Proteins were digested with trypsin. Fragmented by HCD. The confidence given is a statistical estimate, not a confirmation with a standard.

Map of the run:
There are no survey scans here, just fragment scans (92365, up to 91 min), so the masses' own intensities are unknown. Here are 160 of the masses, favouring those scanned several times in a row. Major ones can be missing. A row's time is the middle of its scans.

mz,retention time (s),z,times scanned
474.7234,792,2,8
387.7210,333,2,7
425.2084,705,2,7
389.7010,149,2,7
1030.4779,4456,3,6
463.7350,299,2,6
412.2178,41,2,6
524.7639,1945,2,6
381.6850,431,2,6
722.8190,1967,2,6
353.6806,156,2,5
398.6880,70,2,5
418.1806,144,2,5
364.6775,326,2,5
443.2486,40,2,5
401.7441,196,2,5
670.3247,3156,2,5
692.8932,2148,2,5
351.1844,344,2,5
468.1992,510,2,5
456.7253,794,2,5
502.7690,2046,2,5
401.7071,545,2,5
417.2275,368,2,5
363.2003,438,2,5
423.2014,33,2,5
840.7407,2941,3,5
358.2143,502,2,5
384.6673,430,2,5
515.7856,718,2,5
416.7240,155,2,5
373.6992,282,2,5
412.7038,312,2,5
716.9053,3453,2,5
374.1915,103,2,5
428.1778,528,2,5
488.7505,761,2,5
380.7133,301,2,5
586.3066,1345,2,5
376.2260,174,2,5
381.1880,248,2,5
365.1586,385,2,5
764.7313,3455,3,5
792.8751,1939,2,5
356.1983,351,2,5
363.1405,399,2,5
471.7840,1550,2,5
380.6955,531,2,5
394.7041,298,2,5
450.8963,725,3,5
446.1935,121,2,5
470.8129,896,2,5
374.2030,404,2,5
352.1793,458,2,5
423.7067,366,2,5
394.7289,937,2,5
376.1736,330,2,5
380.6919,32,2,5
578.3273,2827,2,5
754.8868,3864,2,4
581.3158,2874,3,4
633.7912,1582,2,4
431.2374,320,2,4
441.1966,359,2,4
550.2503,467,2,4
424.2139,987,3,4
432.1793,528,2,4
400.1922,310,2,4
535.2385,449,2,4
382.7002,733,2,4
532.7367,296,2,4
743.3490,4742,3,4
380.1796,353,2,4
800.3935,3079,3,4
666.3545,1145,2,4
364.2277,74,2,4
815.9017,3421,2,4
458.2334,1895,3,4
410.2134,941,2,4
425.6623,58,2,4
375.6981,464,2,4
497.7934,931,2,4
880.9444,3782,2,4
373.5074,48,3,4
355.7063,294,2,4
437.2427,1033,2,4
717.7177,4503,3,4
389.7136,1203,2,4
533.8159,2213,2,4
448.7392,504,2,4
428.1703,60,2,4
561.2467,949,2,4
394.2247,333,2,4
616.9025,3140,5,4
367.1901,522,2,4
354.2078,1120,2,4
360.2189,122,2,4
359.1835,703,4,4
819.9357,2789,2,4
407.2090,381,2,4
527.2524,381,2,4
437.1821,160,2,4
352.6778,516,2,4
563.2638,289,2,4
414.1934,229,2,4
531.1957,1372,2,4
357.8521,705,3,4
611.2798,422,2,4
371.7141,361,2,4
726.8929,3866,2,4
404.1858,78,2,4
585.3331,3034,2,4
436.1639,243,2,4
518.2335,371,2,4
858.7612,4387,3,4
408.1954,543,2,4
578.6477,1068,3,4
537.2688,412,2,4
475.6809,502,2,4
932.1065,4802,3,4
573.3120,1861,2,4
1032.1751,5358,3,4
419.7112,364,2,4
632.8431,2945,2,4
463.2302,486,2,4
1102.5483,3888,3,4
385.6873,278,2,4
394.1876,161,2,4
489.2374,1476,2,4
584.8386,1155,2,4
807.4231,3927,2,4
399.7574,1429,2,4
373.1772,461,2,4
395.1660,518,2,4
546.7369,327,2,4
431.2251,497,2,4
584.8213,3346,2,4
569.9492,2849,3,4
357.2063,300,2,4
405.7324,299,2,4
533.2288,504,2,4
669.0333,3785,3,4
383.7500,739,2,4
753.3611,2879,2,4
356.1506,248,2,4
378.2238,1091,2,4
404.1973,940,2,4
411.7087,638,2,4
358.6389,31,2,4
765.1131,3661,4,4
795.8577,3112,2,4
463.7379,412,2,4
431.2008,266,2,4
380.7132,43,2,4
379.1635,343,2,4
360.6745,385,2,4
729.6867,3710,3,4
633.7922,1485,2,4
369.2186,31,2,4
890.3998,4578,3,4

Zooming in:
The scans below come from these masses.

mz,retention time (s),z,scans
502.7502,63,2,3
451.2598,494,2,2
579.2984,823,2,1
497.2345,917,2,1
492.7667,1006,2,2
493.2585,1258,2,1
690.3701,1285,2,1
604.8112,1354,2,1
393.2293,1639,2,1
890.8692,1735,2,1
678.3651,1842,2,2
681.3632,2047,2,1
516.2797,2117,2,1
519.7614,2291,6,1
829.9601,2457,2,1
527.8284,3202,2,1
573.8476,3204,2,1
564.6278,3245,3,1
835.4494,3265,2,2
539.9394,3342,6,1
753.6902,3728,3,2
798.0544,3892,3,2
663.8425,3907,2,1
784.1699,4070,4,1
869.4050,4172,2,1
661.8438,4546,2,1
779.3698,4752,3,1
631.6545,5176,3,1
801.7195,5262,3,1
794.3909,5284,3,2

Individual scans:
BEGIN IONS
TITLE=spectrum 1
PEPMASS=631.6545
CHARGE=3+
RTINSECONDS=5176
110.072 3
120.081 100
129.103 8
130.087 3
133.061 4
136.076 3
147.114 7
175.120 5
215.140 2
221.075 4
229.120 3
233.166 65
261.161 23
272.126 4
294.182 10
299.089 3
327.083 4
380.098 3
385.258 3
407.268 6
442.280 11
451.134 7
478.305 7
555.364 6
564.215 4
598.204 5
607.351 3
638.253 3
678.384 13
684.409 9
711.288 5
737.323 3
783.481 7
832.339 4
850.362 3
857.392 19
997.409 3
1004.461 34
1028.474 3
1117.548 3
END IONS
Peak assignments: 175.120 y1 +R, 385.258 y3 +PL, 442.280 y4 +G, 555.364 y5 +L, 684.409 y6 +E, 783.481 y7 +V, 638.253 b5, 737.323 b6 +V, 997.409 b8 +ME, 120.081 imm(F)
Match: M(ox)FVDEVMELVELGPLR, 0.98

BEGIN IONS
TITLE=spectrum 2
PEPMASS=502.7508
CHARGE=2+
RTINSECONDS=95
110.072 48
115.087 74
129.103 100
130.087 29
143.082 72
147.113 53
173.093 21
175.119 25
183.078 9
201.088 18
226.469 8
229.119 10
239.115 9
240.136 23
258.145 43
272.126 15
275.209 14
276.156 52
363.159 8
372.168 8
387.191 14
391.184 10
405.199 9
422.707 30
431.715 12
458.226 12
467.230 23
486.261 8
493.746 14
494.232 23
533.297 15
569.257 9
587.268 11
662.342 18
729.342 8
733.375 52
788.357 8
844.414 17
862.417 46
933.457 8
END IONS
Peak assignments: 147.113 y1 +K, 276.156 y2 +E, 405.199 y3 +E, 533.297 y4 +K, 662.342 y5 +E, 733.375 y6 +A, 862.417 y7 +E, 431.715 y7^2, 933.457 y8 +A, 467.230 y8^2, 143.082 b2 +AA, 272.126 b3 +E, 729.342 b7, 129.103 y1-18, 130.087 y1-17, 258.145 y2-18, 387.191 y3-18, 844.414 y7-18, 422.707 y7-18^2, 458.226 y8-18^2, 115.087 a2, 493.746 prec-18^2, 494.232 prec-17^2, 173.093 internal AE-28, 183.078 internal AE-18, 201.088 internal AE
Match: AAEAEKEEK, 0.99

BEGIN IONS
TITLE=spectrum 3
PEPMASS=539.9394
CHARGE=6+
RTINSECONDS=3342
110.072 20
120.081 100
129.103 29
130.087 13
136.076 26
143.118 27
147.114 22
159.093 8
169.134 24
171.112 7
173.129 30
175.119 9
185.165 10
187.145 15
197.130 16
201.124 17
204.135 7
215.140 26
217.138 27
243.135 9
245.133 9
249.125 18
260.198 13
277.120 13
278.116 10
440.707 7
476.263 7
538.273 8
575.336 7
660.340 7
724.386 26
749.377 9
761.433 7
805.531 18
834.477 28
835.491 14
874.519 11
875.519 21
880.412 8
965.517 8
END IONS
Peak assignments: 147.114 y1 +K, 204.135 y2 +G, 749.377 y7, 880.412 y8 +M, 440.707 y8^2, 243.135 b2 +EI, 129.103 y1-18, 130.087 y1-17, 215.140 a2, 110.072 imm(H), 120.081 imm(F)
Match: EIFDEDDLDKLQDRPPVITIMGHVDHGK isolated at M+2, 0.55

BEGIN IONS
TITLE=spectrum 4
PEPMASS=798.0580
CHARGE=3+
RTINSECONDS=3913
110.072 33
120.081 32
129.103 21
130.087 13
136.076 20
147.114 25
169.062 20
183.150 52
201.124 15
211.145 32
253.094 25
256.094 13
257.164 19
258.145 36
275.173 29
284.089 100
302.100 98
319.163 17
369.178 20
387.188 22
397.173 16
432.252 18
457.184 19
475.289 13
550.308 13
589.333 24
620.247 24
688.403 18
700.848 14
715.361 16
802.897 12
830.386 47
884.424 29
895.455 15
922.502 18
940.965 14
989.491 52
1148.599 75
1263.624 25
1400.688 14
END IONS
Peak assignments: 147.114 y1 +K, 275.173 y2 +Q, 475.289 y4 +SI, 589.333 y5 +N, 688.403 y6 +V, 922.502 y8 +SF, 1148.599 y10 +PE, 1263.624 y11 +D, 1400.688 y12 +H, 700.848 y12^2, 802.897 y14^2 +GF, 884.424 y15^2 +Y, 940.965 y16^2 +L, 989.491 y17^2 +P, 302.100 b3 +EGD, 129.103 y1-18, 130.087 y1-17, 257.164 y2-18, 258.145 y2-17, 169.062 b2-18, 284.089 b3-18, 397.173 b4-18, 183.150 internal LP-28, 201.124 internal SI, 211.145 internal LP, 253.094 internal HD, 457.184 internal GFHD, 715.361 internal PLYGFH, 110.072 imm(H), 120.081 imm(F), 136.076 imm(Y)
Match: EGDLPLYGFHDPESFVNSIQK, 0.90

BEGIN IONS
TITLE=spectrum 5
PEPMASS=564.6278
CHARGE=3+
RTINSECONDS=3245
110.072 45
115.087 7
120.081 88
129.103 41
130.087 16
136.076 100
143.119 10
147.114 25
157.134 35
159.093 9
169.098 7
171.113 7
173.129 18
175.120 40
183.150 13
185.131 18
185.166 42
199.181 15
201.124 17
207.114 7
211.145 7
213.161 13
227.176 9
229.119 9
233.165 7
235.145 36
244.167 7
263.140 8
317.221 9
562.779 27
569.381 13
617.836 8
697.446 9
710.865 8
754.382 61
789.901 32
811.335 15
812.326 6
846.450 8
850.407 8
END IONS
Peak assignments: 175.120 y1 +R, 569.381 y5, 697.446 y6 +Q, 617.836 y11^2, 710.865 y13^2 +GE, 754.382 y14^2 +S, 789.901 y15^2 +A, 185.131 b2 +LA, 157.134 a2, 244.167 a3, 846.450 prec^2, 120.081 imm(F)
Match: LASGEVFGPDQPIALR with a sodium ion in place of a proton (+21.982 Da) (unlocalised), 0.40

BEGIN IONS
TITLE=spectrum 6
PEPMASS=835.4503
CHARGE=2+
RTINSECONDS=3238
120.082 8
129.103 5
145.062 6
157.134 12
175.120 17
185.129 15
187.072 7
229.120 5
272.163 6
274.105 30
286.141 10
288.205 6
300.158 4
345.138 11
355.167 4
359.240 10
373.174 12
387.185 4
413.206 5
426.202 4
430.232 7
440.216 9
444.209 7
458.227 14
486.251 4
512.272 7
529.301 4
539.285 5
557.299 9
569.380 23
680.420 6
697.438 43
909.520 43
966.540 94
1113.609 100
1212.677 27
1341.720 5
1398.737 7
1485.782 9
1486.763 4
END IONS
Peak assignments: 175.120 y1 +R, 288.205 y2 +L, 359.240 y3 +A, 569.380 y5 +PI, 697.438 y6 +Q, 909.520 y8 +PD, 966.540 y9 +G, 1113.609 y10 +F, 1212.677 y11 +V, 1341.720 y12 +E, 1398.737 y13 +G, 1485.782 y14 +S, 185.129 b2 +LA, 272.163 b3 +S, 458.227 b5 +GE, 557.299 b6 +V, 440.216 b5-18, 539.285 b6-18, 157.134 a2, 430.232 a5, 529.301 a6, 145.062 internal SG, 187.072 internal GE, 229.120 internal EV, 274.105 internal SGE, 286.141 internal GEV, 373.174 internal SGEV, 120.082 imm(F)
Match: LASGEVFGPDQPIALR, 0.99

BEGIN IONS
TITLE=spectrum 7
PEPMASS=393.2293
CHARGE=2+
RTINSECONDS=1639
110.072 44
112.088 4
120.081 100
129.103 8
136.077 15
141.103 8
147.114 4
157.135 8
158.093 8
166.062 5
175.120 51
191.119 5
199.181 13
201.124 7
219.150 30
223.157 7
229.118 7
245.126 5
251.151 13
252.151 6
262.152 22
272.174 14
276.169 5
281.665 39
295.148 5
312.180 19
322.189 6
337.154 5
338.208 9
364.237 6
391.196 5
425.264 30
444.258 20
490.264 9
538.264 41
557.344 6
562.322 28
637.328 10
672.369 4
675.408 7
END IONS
Peak assignments: 175.120 y1 +R, 276.169 y2 +T, 444.258 y4 +PA, 557.344 y5 +L, 672.369 y6 +D, 229.118 b2 +LD, 158.093 y1-17, 201.124 a2, 112.088 imm(R-17)
Match: LDLPATR, 0.98

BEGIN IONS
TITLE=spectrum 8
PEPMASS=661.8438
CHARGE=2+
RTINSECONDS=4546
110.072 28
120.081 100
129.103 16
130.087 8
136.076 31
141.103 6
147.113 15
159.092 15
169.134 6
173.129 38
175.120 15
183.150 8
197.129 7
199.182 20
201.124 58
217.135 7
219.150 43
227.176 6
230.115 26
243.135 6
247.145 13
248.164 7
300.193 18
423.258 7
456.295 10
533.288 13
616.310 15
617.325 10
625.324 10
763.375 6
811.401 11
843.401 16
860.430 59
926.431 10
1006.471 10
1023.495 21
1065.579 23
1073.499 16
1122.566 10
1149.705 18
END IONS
Peak assignments: none
Match: unknown
Several fragments fit a peptide of similar m/z: VFFDWSDYLK/2 at m/z 660.32, with 147.113 y1, 247.145 b2, 423.258 y3, 625.324 y5, 811.401 y6, 926.431 y7, 1073.499 y8

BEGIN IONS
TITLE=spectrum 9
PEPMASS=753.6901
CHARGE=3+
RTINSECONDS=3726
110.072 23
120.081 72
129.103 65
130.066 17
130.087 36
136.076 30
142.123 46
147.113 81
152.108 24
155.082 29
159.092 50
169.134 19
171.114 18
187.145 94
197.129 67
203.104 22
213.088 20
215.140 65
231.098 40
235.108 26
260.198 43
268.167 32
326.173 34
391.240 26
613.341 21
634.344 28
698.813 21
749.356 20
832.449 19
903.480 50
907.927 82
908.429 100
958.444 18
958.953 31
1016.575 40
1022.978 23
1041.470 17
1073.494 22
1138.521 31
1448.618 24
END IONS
Peak assignments: none
Match: not identified

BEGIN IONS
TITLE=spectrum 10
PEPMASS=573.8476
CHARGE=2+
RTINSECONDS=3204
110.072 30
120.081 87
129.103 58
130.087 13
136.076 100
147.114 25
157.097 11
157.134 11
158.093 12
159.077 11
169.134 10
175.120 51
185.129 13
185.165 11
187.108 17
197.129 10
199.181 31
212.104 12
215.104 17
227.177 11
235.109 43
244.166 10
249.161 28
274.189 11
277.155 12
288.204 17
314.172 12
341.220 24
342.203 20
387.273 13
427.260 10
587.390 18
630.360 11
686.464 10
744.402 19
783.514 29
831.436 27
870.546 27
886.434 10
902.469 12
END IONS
Peak assignments: 175.120 y1 +R, 288.204 y2 +I, 587.390 y5 +VSL, 686.464 y6 +V, 783.514 y7 +P, 870.546 y8 +S, 277.155 b2 +LY, 158.093 y1-17, 427.260 y8-17^2, 249.161 a2, 136.076 imm(Y)
Match: LYSPVVSLIR, 0.99

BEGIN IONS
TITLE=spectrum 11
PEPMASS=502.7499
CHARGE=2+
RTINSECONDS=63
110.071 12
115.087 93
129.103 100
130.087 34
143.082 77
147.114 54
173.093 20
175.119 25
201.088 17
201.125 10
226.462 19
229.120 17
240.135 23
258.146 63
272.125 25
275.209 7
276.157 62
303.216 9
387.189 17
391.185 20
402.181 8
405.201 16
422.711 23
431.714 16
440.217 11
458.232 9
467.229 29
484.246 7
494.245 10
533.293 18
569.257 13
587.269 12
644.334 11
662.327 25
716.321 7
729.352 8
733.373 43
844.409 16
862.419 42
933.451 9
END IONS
The same precursor as scan 2. Shared peaks include that scan's y3, y4, y5, y6, y7, y7^2, y8 and y8^2.
Peak assignments: 147.114 y1 +K, 276.157 y2 +E, 405.201 y3 +E, 533.293 y4 +K, 662.327 y5 +E, 733.373 y6 +A, 862.419 y7 +E, 431.714 y7^2, 933.451 y8 +A, 467.229 y8^2, 143.082 b2 +AA, 272.125 b3 +E, 729.352 b7, 129.103 y1-18, 130.087 y1-17, 258.146 y2-18, 387.189 y3-18, 644.334 y5-18, 844.409 y7-18, 422.711 y7-18^2, 458.232 y8-18^2, 115.087 a2, 173.093 internal AE-28, 201.088 internal AE
Match: AAEAEKEEK, 0.99

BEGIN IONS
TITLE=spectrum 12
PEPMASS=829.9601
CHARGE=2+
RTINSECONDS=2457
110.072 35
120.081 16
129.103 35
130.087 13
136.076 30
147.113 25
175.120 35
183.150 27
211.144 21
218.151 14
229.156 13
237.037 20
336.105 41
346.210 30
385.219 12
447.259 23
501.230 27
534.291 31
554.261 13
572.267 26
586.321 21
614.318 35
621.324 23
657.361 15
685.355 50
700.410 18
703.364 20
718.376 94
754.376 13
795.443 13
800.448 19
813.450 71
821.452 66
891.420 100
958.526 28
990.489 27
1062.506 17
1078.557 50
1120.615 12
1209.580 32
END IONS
Peak assignments: 175.120 y1 +R, 385.219 b3 +RVE, 1120.615 b9, 990.489 b8-17, 821.452 prec-17^2, 110.072 imm(H), 120.081 imm(F), 136.076 imm(Y)
Match: RVEFALQYIHGIGR, 0.60

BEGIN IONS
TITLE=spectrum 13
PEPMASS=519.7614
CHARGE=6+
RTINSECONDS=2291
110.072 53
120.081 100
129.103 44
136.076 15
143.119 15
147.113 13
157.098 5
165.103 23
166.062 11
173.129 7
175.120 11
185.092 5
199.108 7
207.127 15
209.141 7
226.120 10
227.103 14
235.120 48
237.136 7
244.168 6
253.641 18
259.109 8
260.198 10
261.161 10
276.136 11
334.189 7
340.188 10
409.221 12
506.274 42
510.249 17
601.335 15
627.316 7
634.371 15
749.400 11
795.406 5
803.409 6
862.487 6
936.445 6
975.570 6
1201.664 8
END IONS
Peak assignments: 175.120 y1 +R, 409.221 y3 +SF, 506.274 y4 +P, 253.641 y4^2, 634.371 y5 +K, 749.400 y6 +D, 862.487 y7 +I, 975.570 y8 +L, 1201.664 y10 +PE, 601.335 y10^2, 803.409 y20^3, 276.136 b2 +FQ, 510.249 b4 +PH, 259.109 b2-17, 157.098 internal PS-28, 185.092 internal PS, 199.108 internal PE-28, 207.127 internal PH-28, 209.141 internal HV-28, 226.120 internal QP, 227.103 internal PE, 235.120 internal PH, 237.136 internal HV, 334.189 internal PHV, 340.188 internal PEL, 110.072 imm(H), 120.081 imm(F)
Match: FQPHVPSFFHHETSPHPELIDKPSFR, 0.90

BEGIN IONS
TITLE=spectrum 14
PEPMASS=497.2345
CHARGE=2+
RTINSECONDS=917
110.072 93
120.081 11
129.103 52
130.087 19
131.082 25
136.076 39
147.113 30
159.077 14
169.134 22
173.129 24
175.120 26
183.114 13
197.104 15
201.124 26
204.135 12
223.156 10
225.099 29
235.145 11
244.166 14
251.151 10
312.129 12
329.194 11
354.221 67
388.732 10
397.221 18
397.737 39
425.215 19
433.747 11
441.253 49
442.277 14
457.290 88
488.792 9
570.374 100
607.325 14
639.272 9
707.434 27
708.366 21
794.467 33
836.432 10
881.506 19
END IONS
Peak assignments: 175.120 y1 +R, 639.272 y5, 159.077 b2 +GT, 131.082 a2, 136.076 imm(Y)
Match: GTPVEN(deam)GYR, 0.30

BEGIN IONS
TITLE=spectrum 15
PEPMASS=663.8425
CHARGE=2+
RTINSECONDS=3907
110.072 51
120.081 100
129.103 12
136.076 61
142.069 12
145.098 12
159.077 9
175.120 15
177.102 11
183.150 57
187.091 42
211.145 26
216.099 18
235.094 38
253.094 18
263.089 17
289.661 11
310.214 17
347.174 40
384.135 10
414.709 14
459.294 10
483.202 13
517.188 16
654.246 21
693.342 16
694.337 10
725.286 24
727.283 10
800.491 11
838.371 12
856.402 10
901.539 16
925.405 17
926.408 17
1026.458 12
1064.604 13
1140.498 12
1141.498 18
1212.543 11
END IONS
Peak assignments: 459.294 y4, 800.491 y7 +DII, 901.539 y8 +T, 1064.604 y9 +Y, 263.089 b2 +MM, 129.103 y1-18, 235.094 a2, 136.076 imm(Y)
Match: MMYTDIIQALK, 0.90

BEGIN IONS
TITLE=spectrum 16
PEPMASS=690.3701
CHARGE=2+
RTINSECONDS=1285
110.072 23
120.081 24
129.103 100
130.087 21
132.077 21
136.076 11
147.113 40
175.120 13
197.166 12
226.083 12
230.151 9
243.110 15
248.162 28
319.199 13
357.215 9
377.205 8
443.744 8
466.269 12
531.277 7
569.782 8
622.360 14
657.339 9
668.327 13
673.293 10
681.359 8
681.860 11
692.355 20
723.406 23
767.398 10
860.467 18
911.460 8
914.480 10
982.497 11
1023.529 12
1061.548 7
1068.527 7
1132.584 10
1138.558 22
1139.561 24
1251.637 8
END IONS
Peak assignments: 147.113 y1 +K, 248.162 y2 +T, 319.199 y3 +A, 466.269 y4 +F, 622.360 y6 +GV, 723.406 y7 +T, 860.467 y8 +H, 1023.529 y9 +Y, 1138.558 y10 +D, 569.782 y10^2, 1251.637 y11 +I, 357.215 b3 +KID, 657.339 b5 +YH, 914.480 b8 +TGV, 1061.548 b9 +F, 531.277 b9^2, 1132.584 b10 +A, 129.103 y1-18, 130.087 y1-17, 230.151 y2-18, 681.860 prec-17^2, 110.072 imm(H), 120.081 imm(F), 136.076 imm(Y)
Match: KIDYHTGVFATK, 0.99
Likely co-fragmented peptide: NQADSVVYQTEK/2 at m/z 691.33, with 243.110 b2, 377.205 y3, 668.327 y5, 767.398 y6, 1068.527 y9, 1139.561 y10

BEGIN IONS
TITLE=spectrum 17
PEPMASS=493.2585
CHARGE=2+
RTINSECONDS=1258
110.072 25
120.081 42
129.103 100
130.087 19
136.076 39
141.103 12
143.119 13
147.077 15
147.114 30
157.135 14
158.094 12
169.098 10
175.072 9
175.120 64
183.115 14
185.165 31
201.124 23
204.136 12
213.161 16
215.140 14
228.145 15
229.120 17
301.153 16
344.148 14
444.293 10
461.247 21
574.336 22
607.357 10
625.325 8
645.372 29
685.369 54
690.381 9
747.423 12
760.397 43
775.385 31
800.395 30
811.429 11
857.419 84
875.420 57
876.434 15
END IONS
Peak assignments: 175.120 y1 +R, 685.369 y5, 800.395 y6 +N(deam), 857.419 y7 +G, 301.153 b3 +KGN(deam), 158.094 y1-17, 169.098 b2-17, 120.081 imm(F), 136.076 imm(Y)
Match: KGN(deam)SYFIR, 0.50 or KGN(deam)SYFLR, 0.50
The sequence fits with Ile and with Leu.

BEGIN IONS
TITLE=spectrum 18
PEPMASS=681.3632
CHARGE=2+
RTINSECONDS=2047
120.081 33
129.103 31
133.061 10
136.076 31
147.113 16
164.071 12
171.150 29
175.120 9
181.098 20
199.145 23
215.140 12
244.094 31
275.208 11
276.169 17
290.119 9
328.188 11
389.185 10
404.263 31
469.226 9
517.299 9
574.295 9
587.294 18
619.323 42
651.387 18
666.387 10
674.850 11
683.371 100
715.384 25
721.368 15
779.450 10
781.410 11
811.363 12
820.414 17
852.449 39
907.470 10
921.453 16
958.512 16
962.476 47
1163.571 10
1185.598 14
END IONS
Peak assignments: 147.113 y1 +K, 820.414 y8, 921.453 y9 +T, 1163.571 y11 +EL, 199.145 b2 +VV, 328.188 b3 +E, 129.103 y1-18, 171.150 a2
Match: VVELTGETASDLK, 0.90

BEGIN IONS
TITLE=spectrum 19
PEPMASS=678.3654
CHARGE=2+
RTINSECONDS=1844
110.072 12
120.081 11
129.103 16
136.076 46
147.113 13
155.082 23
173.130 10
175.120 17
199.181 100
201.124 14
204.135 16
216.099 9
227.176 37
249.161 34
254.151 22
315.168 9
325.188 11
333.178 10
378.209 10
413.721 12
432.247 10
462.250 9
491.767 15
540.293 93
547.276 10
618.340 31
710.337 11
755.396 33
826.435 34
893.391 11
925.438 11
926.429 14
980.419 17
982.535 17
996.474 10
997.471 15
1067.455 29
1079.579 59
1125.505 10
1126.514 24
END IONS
Peak assignments: 175.120 y1 +R, 618.340 y5, 755.396 y6 +H, 826.435 y7 +A, 413.721 y7^2, 982.535 y9 +GV, 491.767 y9^2, 1079.579 y10 +P, 540.293 y10^2, 249.161 a2, 155.082 internal PG, 173.130 internal TV-28, 201.124 internal TV, 254.151 internal PGV, 325.188 internal PGVA, 462.250 internal PGVAH, 110.072 imm(H), 136.076 imm(Y)
Match: IYPGVAHGWTVR, 0.99

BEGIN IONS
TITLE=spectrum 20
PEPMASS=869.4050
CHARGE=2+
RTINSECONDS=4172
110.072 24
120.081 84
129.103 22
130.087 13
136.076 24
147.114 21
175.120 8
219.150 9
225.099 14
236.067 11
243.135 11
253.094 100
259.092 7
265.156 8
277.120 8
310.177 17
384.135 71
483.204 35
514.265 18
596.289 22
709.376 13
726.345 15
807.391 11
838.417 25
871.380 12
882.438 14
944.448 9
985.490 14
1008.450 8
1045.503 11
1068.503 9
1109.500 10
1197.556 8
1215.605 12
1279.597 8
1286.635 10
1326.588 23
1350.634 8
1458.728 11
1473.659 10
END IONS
Peak assignments: 265.156 y2 +VF, 514.265 b4, 726.345 b6 +PN(deam), 882.438 b8 +GV, 1068.503 b10 +GE, 1197.556 b11 +E, 1326.588 b12 +E, 1473.659 b13 +F, 120.081 imm(F)
Match: DRELPN(deam)GVGEEEFVF, 0.98

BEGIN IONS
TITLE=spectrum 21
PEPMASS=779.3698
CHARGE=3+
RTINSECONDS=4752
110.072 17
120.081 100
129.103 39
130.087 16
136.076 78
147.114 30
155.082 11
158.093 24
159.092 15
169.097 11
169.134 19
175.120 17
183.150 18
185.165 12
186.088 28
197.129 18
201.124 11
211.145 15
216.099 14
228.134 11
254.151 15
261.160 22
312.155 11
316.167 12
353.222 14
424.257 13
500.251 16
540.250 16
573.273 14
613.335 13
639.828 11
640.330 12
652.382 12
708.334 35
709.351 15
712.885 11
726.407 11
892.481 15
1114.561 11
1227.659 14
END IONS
Peak assignments: 147.114 y1 +K, 540.250 y4 +FMD, 708.334 y6 +PA, 129.103 y1-18, 130.087 y1-17, 316.167 internal PAF, 120.081 imm(F), 136.076 imm(Y)
Match: QYNLDNTLDGFYIAPAFMDK, 0.60

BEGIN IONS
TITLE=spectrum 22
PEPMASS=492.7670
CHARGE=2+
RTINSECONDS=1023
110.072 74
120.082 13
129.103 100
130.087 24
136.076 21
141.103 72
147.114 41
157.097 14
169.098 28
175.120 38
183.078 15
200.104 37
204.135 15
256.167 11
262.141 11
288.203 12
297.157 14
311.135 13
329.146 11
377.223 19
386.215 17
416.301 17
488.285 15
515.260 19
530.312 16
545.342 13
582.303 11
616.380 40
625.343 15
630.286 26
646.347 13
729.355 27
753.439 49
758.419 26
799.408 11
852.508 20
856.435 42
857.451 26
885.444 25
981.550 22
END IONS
Peak assignments: 175.120 y1 +R, 288.203 y2 +I, 799.408 y6, 856.435 y7 +G, 169.098 b2-17, 120.082 imm(F), 136.076 imm(Y)
Match: KGNSYFIR, 0.50 or KGNSYFLR, 0.50
The sequence fits with Ile and with Leu.

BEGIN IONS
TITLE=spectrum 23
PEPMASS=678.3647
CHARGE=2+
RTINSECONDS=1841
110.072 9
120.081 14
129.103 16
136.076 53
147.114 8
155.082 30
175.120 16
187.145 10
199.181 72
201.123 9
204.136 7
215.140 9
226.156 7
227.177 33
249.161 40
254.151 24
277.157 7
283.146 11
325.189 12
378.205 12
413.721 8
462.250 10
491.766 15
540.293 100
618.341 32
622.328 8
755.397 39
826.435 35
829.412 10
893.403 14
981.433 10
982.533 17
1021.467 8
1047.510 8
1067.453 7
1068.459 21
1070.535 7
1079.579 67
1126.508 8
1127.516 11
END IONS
The same precursor as scan 19 and at about the same time. Shared peaks include that scan's y5, y6, y7, y7^2, y9, y9^2, y10 and y10^2.
Peak assignments: 175.120 y1 +R, 618.341 y5, 755.397 y6 +H, 378.205 y6^2, 826.435 y7 +A, 413.721 y7^2, 982.533 y9 +GV, 491.766 y9^2, 1079.579 y10 +P, 540.293 y10^2, 277.157 b2 +IY, 249.161 a2, 155.082 internal PG, 201.123 internal TV, 254.151 internal PGV, 325.189 internal PGVA, 462.250 internal PGVAH, 110.072 imm(H), 136.076 imm(Y)
Match: IYPGVAHGWTVR, 0.99

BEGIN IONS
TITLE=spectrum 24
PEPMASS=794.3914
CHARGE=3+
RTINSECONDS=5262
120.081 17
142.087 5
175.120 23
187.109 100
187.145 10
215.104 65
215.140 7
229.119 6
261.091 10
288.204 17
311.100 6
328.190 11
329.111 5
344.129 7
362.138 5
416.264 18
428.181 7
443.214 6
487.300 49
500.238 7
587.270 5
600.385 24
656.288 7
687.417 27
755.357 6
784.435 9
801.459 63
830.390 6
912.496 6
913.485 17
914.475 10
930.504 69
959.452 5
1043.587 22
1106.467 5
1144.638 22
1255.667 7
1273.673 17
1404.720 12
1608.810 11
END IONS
Peak assignments: 175.120 y1 +R, 288.204 y2 +L, 416.264 y3 +Q, 487.300 y4 +A, 600.385 y5 +L, 687.417 y6 +S, 801.459 y7 +N, 930.504 y8 +E, 1043.587 y9 +L, 1144.638 y10 +T, 1273.673 y11 +E, 1404.720 y12 +M, 1608.810 y14 +GF, 215.104 b2 +DV, 328.190 b3 +L, 443.214 b4 +D, 500.238 b5 +G, 587.270 b6 +S, 830.390 b9 +SVG, 784.435 y7-17, 912.496 y8-18, 913.485 y8-17, 1255.667 y11-18, 656.288 b7-18, 755.357 b8-18, 959.452 b10-18, 187.109 a2, 187.145 internal TL-28, 215.140 internal TL, 229.119 internal LD, 261.091 internal ME, 344.129 internal MET-18, 362.138 internal MET, 120.081 imm(F)
Match: DVLDGSSVGFMETLENSLAQLR, 0.99

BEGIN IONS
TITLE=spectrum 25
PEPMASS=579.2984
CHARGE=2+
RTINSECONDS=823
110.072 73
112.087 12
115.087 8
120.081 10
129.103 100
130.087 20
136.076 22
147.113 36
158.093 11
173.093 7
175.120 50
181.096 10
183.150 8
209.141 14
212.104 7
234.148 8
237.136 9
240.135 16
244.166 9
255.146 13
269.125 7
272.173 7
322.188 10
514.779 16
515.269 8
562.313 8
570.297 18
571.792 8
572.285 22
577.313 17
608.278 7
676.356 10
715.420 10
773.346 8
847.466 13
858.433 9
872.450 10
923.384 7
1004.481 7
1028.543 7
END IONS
Peak assignments: 175.120 y1 +R, 272.173 y2 +P, 872.450 y8, 1028.543 y9 +R, 514.779 y9^2, 773.346 b7, 158.093 y1-17, 255.146 y2-17, 269.125 b2-17, 570.297 prec-18^2, 112.087 imm(R-17)
Match: EREEAASIPR, 0.99

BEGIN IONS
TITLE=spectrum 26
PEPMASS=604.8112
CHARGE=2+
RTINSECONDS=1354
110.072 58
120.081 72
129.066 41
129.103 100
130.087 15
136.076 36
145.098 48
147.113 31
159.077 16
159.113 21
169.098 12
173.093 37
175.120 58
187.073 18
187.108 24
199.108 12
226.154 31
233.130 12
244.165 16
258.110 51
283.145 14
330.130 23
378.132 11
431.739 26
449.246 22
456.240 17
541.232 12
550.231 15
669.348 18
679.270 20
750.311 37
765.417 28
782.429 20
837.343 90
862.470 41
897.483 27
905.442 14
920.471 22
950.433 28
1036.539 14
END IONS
Peak assignments: 147.113 y1 +K, 765.417 y7, 862.470 y8 +P, 431.739 y8^2, 1036.539 y10 +SS, 173.093 b2 +TA, 129.103 y1-18, 130.087 y1-17, 145.098 a2, 120.081 imm(F)
Match: TASSPPVTSSFK, 0.90
Likely co-fragmented peptide: AGELSAEEMDR/2 at m/z 604.27, with 129.066 b2, 175.120 y1, 258.110 b3, 550.231 y4, 679.270 y5, 750.311 y6, 837.343 y7, 950.433 y8

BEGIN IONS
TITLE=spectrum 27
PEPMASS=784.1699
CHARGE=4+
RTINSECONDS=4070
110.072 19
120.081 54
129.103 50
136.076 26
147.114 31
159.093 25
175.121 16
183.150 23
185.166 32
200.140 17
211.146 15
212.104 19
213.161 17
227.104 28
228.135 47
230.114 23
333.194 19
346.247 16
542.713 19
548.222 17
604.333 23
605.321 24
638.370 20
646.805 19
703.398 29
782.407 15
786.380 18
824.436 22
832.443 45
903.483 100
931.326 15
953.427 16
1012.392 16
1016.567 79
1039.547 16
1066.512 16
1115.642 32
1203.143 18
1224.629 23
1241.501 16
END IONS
Peak assignments: 147.114 y1 +K, 638.370 y6, 824.436 y8 +GE, 1203.143 y22^2, 213.161 b2 +VL, 129.103 y1-18, 185.166 a2, 110.072 imm(H), 120.081 imm(F)
Match: VLGTEDLPVFALQDDRIVEVVGEPASVHK isolated at M+1, 0.60

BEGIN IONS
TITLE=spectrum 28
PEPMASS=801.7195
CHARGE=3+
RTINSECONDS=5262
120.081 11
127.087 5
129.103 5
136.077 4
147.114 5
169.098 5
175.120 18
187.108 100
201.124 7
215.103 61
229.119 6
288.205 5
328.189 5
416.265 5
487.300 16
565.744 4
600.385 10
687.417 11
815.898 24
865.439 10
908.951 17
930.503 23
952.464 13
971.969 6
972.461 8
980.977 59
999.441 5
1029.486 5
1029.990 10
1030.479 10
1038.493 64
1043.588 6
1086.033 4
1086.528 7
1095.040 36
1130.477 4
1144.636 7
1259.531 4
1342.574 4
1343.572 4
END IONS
Peak assignments: none
Match: no confident match

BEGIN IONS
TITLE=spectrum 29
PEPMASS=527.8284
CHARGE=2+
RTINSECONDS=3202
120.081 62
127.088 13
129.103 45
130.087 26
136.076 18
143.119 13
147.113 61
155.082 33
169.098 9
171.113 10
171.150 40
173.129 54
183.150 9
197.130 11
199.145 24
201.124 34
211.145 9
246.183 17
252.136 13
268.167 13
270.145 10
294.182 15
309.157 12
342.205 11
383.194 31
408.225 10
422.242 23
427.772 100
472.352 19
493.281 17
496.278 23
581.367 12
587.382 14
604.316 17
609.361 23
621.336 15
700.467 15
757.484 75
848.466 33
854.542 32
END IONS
Peak assignments: 147.113 y1 +K, 246.183 y2 +V, 472.352 y4 +LL, 587.382 y5 +D, 700.467 y6 +I, 757.484 y7 +G, 854.542 y8 +P, 427.772 y8^2, 201.124 b2 +LS, 129.103 y1-18, 130.087 y1-17, 173.129 a2, 127.088 internal PG-28, 143.119 internal GI-28, 155.082 internal PG, 171.113 internal GI, 268.167 internal PGI, 342.205 internal IDL, 383.194 internal PGID, 496.278 internal PGIDL, 609.361 internal PGIDLL
Match: LSPGIDLLVK, 0.99

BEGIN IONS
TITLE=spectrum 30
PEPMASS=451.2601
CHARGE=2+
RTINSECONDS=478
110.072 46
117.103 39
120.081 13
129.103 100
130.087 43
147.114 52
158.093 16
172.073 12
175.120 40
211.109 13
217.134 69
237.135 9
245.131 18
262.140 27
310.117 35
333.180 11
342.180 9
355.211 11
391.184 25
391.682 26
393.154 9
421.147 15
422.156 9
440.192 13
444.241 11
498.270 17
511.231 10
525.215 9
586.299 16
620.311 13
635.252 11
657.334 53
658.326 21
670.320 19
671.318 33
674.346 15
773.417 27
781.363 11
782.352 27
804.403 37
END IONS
Peak assignments: 147.114 y1 +K, 262.140 y2 +D, 333.180 y3 +A, 674.346 y6 +NQV, 773.417 y7 +V, 129.103 y1-18, 130.087 y1-17
Match: KVNQVADK, 0.90

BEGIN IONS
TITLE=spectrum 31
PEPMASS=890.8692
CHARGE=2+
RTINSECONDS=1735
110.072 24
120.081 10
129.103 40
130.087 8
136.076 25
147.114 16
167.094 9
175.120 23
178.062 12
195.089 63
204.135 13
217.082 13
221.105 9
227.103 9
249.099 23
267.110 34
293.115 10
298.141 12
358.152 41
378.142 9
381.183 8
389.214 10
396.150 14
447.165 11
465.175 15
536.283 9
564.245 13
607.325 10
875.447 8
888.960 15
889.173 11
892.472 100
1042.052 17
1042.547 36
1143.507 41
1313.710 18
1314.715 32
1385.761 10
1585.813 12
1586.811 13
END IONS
Peak assignments: 175.120 y1 +R, 1143.507 y11, 217.082 b2 +SE, 136.076 imm(Y)
Match: SEYEEPASEYGSGYGR, 0.60

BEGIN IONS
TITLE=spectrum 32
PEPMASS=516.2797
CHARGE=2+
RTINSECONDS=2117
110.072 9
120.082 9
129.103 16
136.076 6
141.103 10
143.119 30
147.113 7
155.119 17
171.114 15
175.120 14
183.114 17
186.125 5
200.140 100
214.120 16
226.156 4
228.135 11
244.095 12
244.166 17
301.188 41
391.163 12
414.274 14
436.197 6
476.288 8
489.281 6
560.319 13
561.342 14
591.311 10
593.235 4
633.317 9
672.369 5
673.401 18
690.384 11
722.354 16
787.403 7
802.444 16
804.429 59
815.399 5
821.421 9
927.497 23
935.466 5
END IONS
Peak assignments: 147.113 y1 +K, 244.166 y2 +P, 301.188 y3 +G, 414.274 y4 +L, 561.342 y5 +F, 690.384 y6 +E, 804.429 y7 +N, 228.135 b2 +NI, 129.103 y1-18, 226.156 y2-18, 672.369 y6-18, 787.403 y7-17, 200.140 a2, 244.095 internal NE, 391.163 internal NEF, 120.082 imm(F)
Match: NINEFLGPK, 0.99
Likely co-fragmented peptide: GLLPDNHELAATAAR/3 at m/z 516.94, with 171.114 b2, 175.120 y1, 489.281 y5, 560.319 y6, 673.401 y7, 802.444 y8

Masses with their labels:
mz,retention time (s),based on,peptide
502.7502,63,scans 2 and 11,AAEAEKEEK
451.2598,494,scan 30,KVNQVADK
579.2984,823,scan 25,EREEAASIPR
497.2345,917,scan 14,GTPVEN(deam)GYR (only a guess)
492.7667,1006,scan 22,KGNSYFIR (I or L uncertain)
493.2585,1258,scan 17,KGN(deam)SYFIR (I or L uncertain)
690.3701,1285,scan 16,KIDYHTGVFATK
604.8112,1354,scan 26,TASSPPVTSSFK
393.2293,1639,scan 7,LDLPATR
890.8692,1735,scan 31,SEYEEPASEYGSGYGR (uncertain)
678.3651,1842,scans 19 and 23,IYPGVAHGWTVR
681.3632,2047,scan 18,VVELTGETASDLK
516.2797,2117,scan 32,NINEFLGPK
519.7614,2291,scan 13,FQPHVPSFFHHETSPHPELIDKPSFR
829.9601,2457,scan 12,RVEFALQYIHGIGR (uncertain)
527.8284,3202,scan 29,LSPGIDLLVK
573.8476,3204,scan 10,LYSPVVSLIR
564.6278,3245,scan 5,"LASGEVFGPDQPIALR and a sodium ion in place of a proton (+21.982 Da), position not fixed by the fragments (only a guess)"
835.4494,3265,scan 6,LASGEVFGPDQPIALR
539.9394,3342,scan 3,EIFDEDDLDKLQDRPPVITIMGHVDHGK isolated at M+2 (uncertain)
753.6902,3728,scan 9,unassigned
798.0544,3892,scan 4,EGDLPLYGFHDPESFVNSIQK
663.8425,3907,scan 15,MMYTDIIQALK
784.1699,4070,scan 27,VLGTEDLPVFALQDDRIVEVVGEPASVHK isolated at M+1 (uncertain)
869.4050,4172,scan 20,DRELPN(deam)GVGEEEFVF
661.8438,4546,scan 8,unassigned
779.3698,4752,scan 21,QYNLDNTLDGFYIAPAFMDK (uncertain)
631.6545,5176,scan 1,M(ox)FVDEVMELVELGPLR
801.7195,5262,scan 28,unassigned
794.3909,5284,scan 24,DVLDGSSVGFMETLENSLAQLR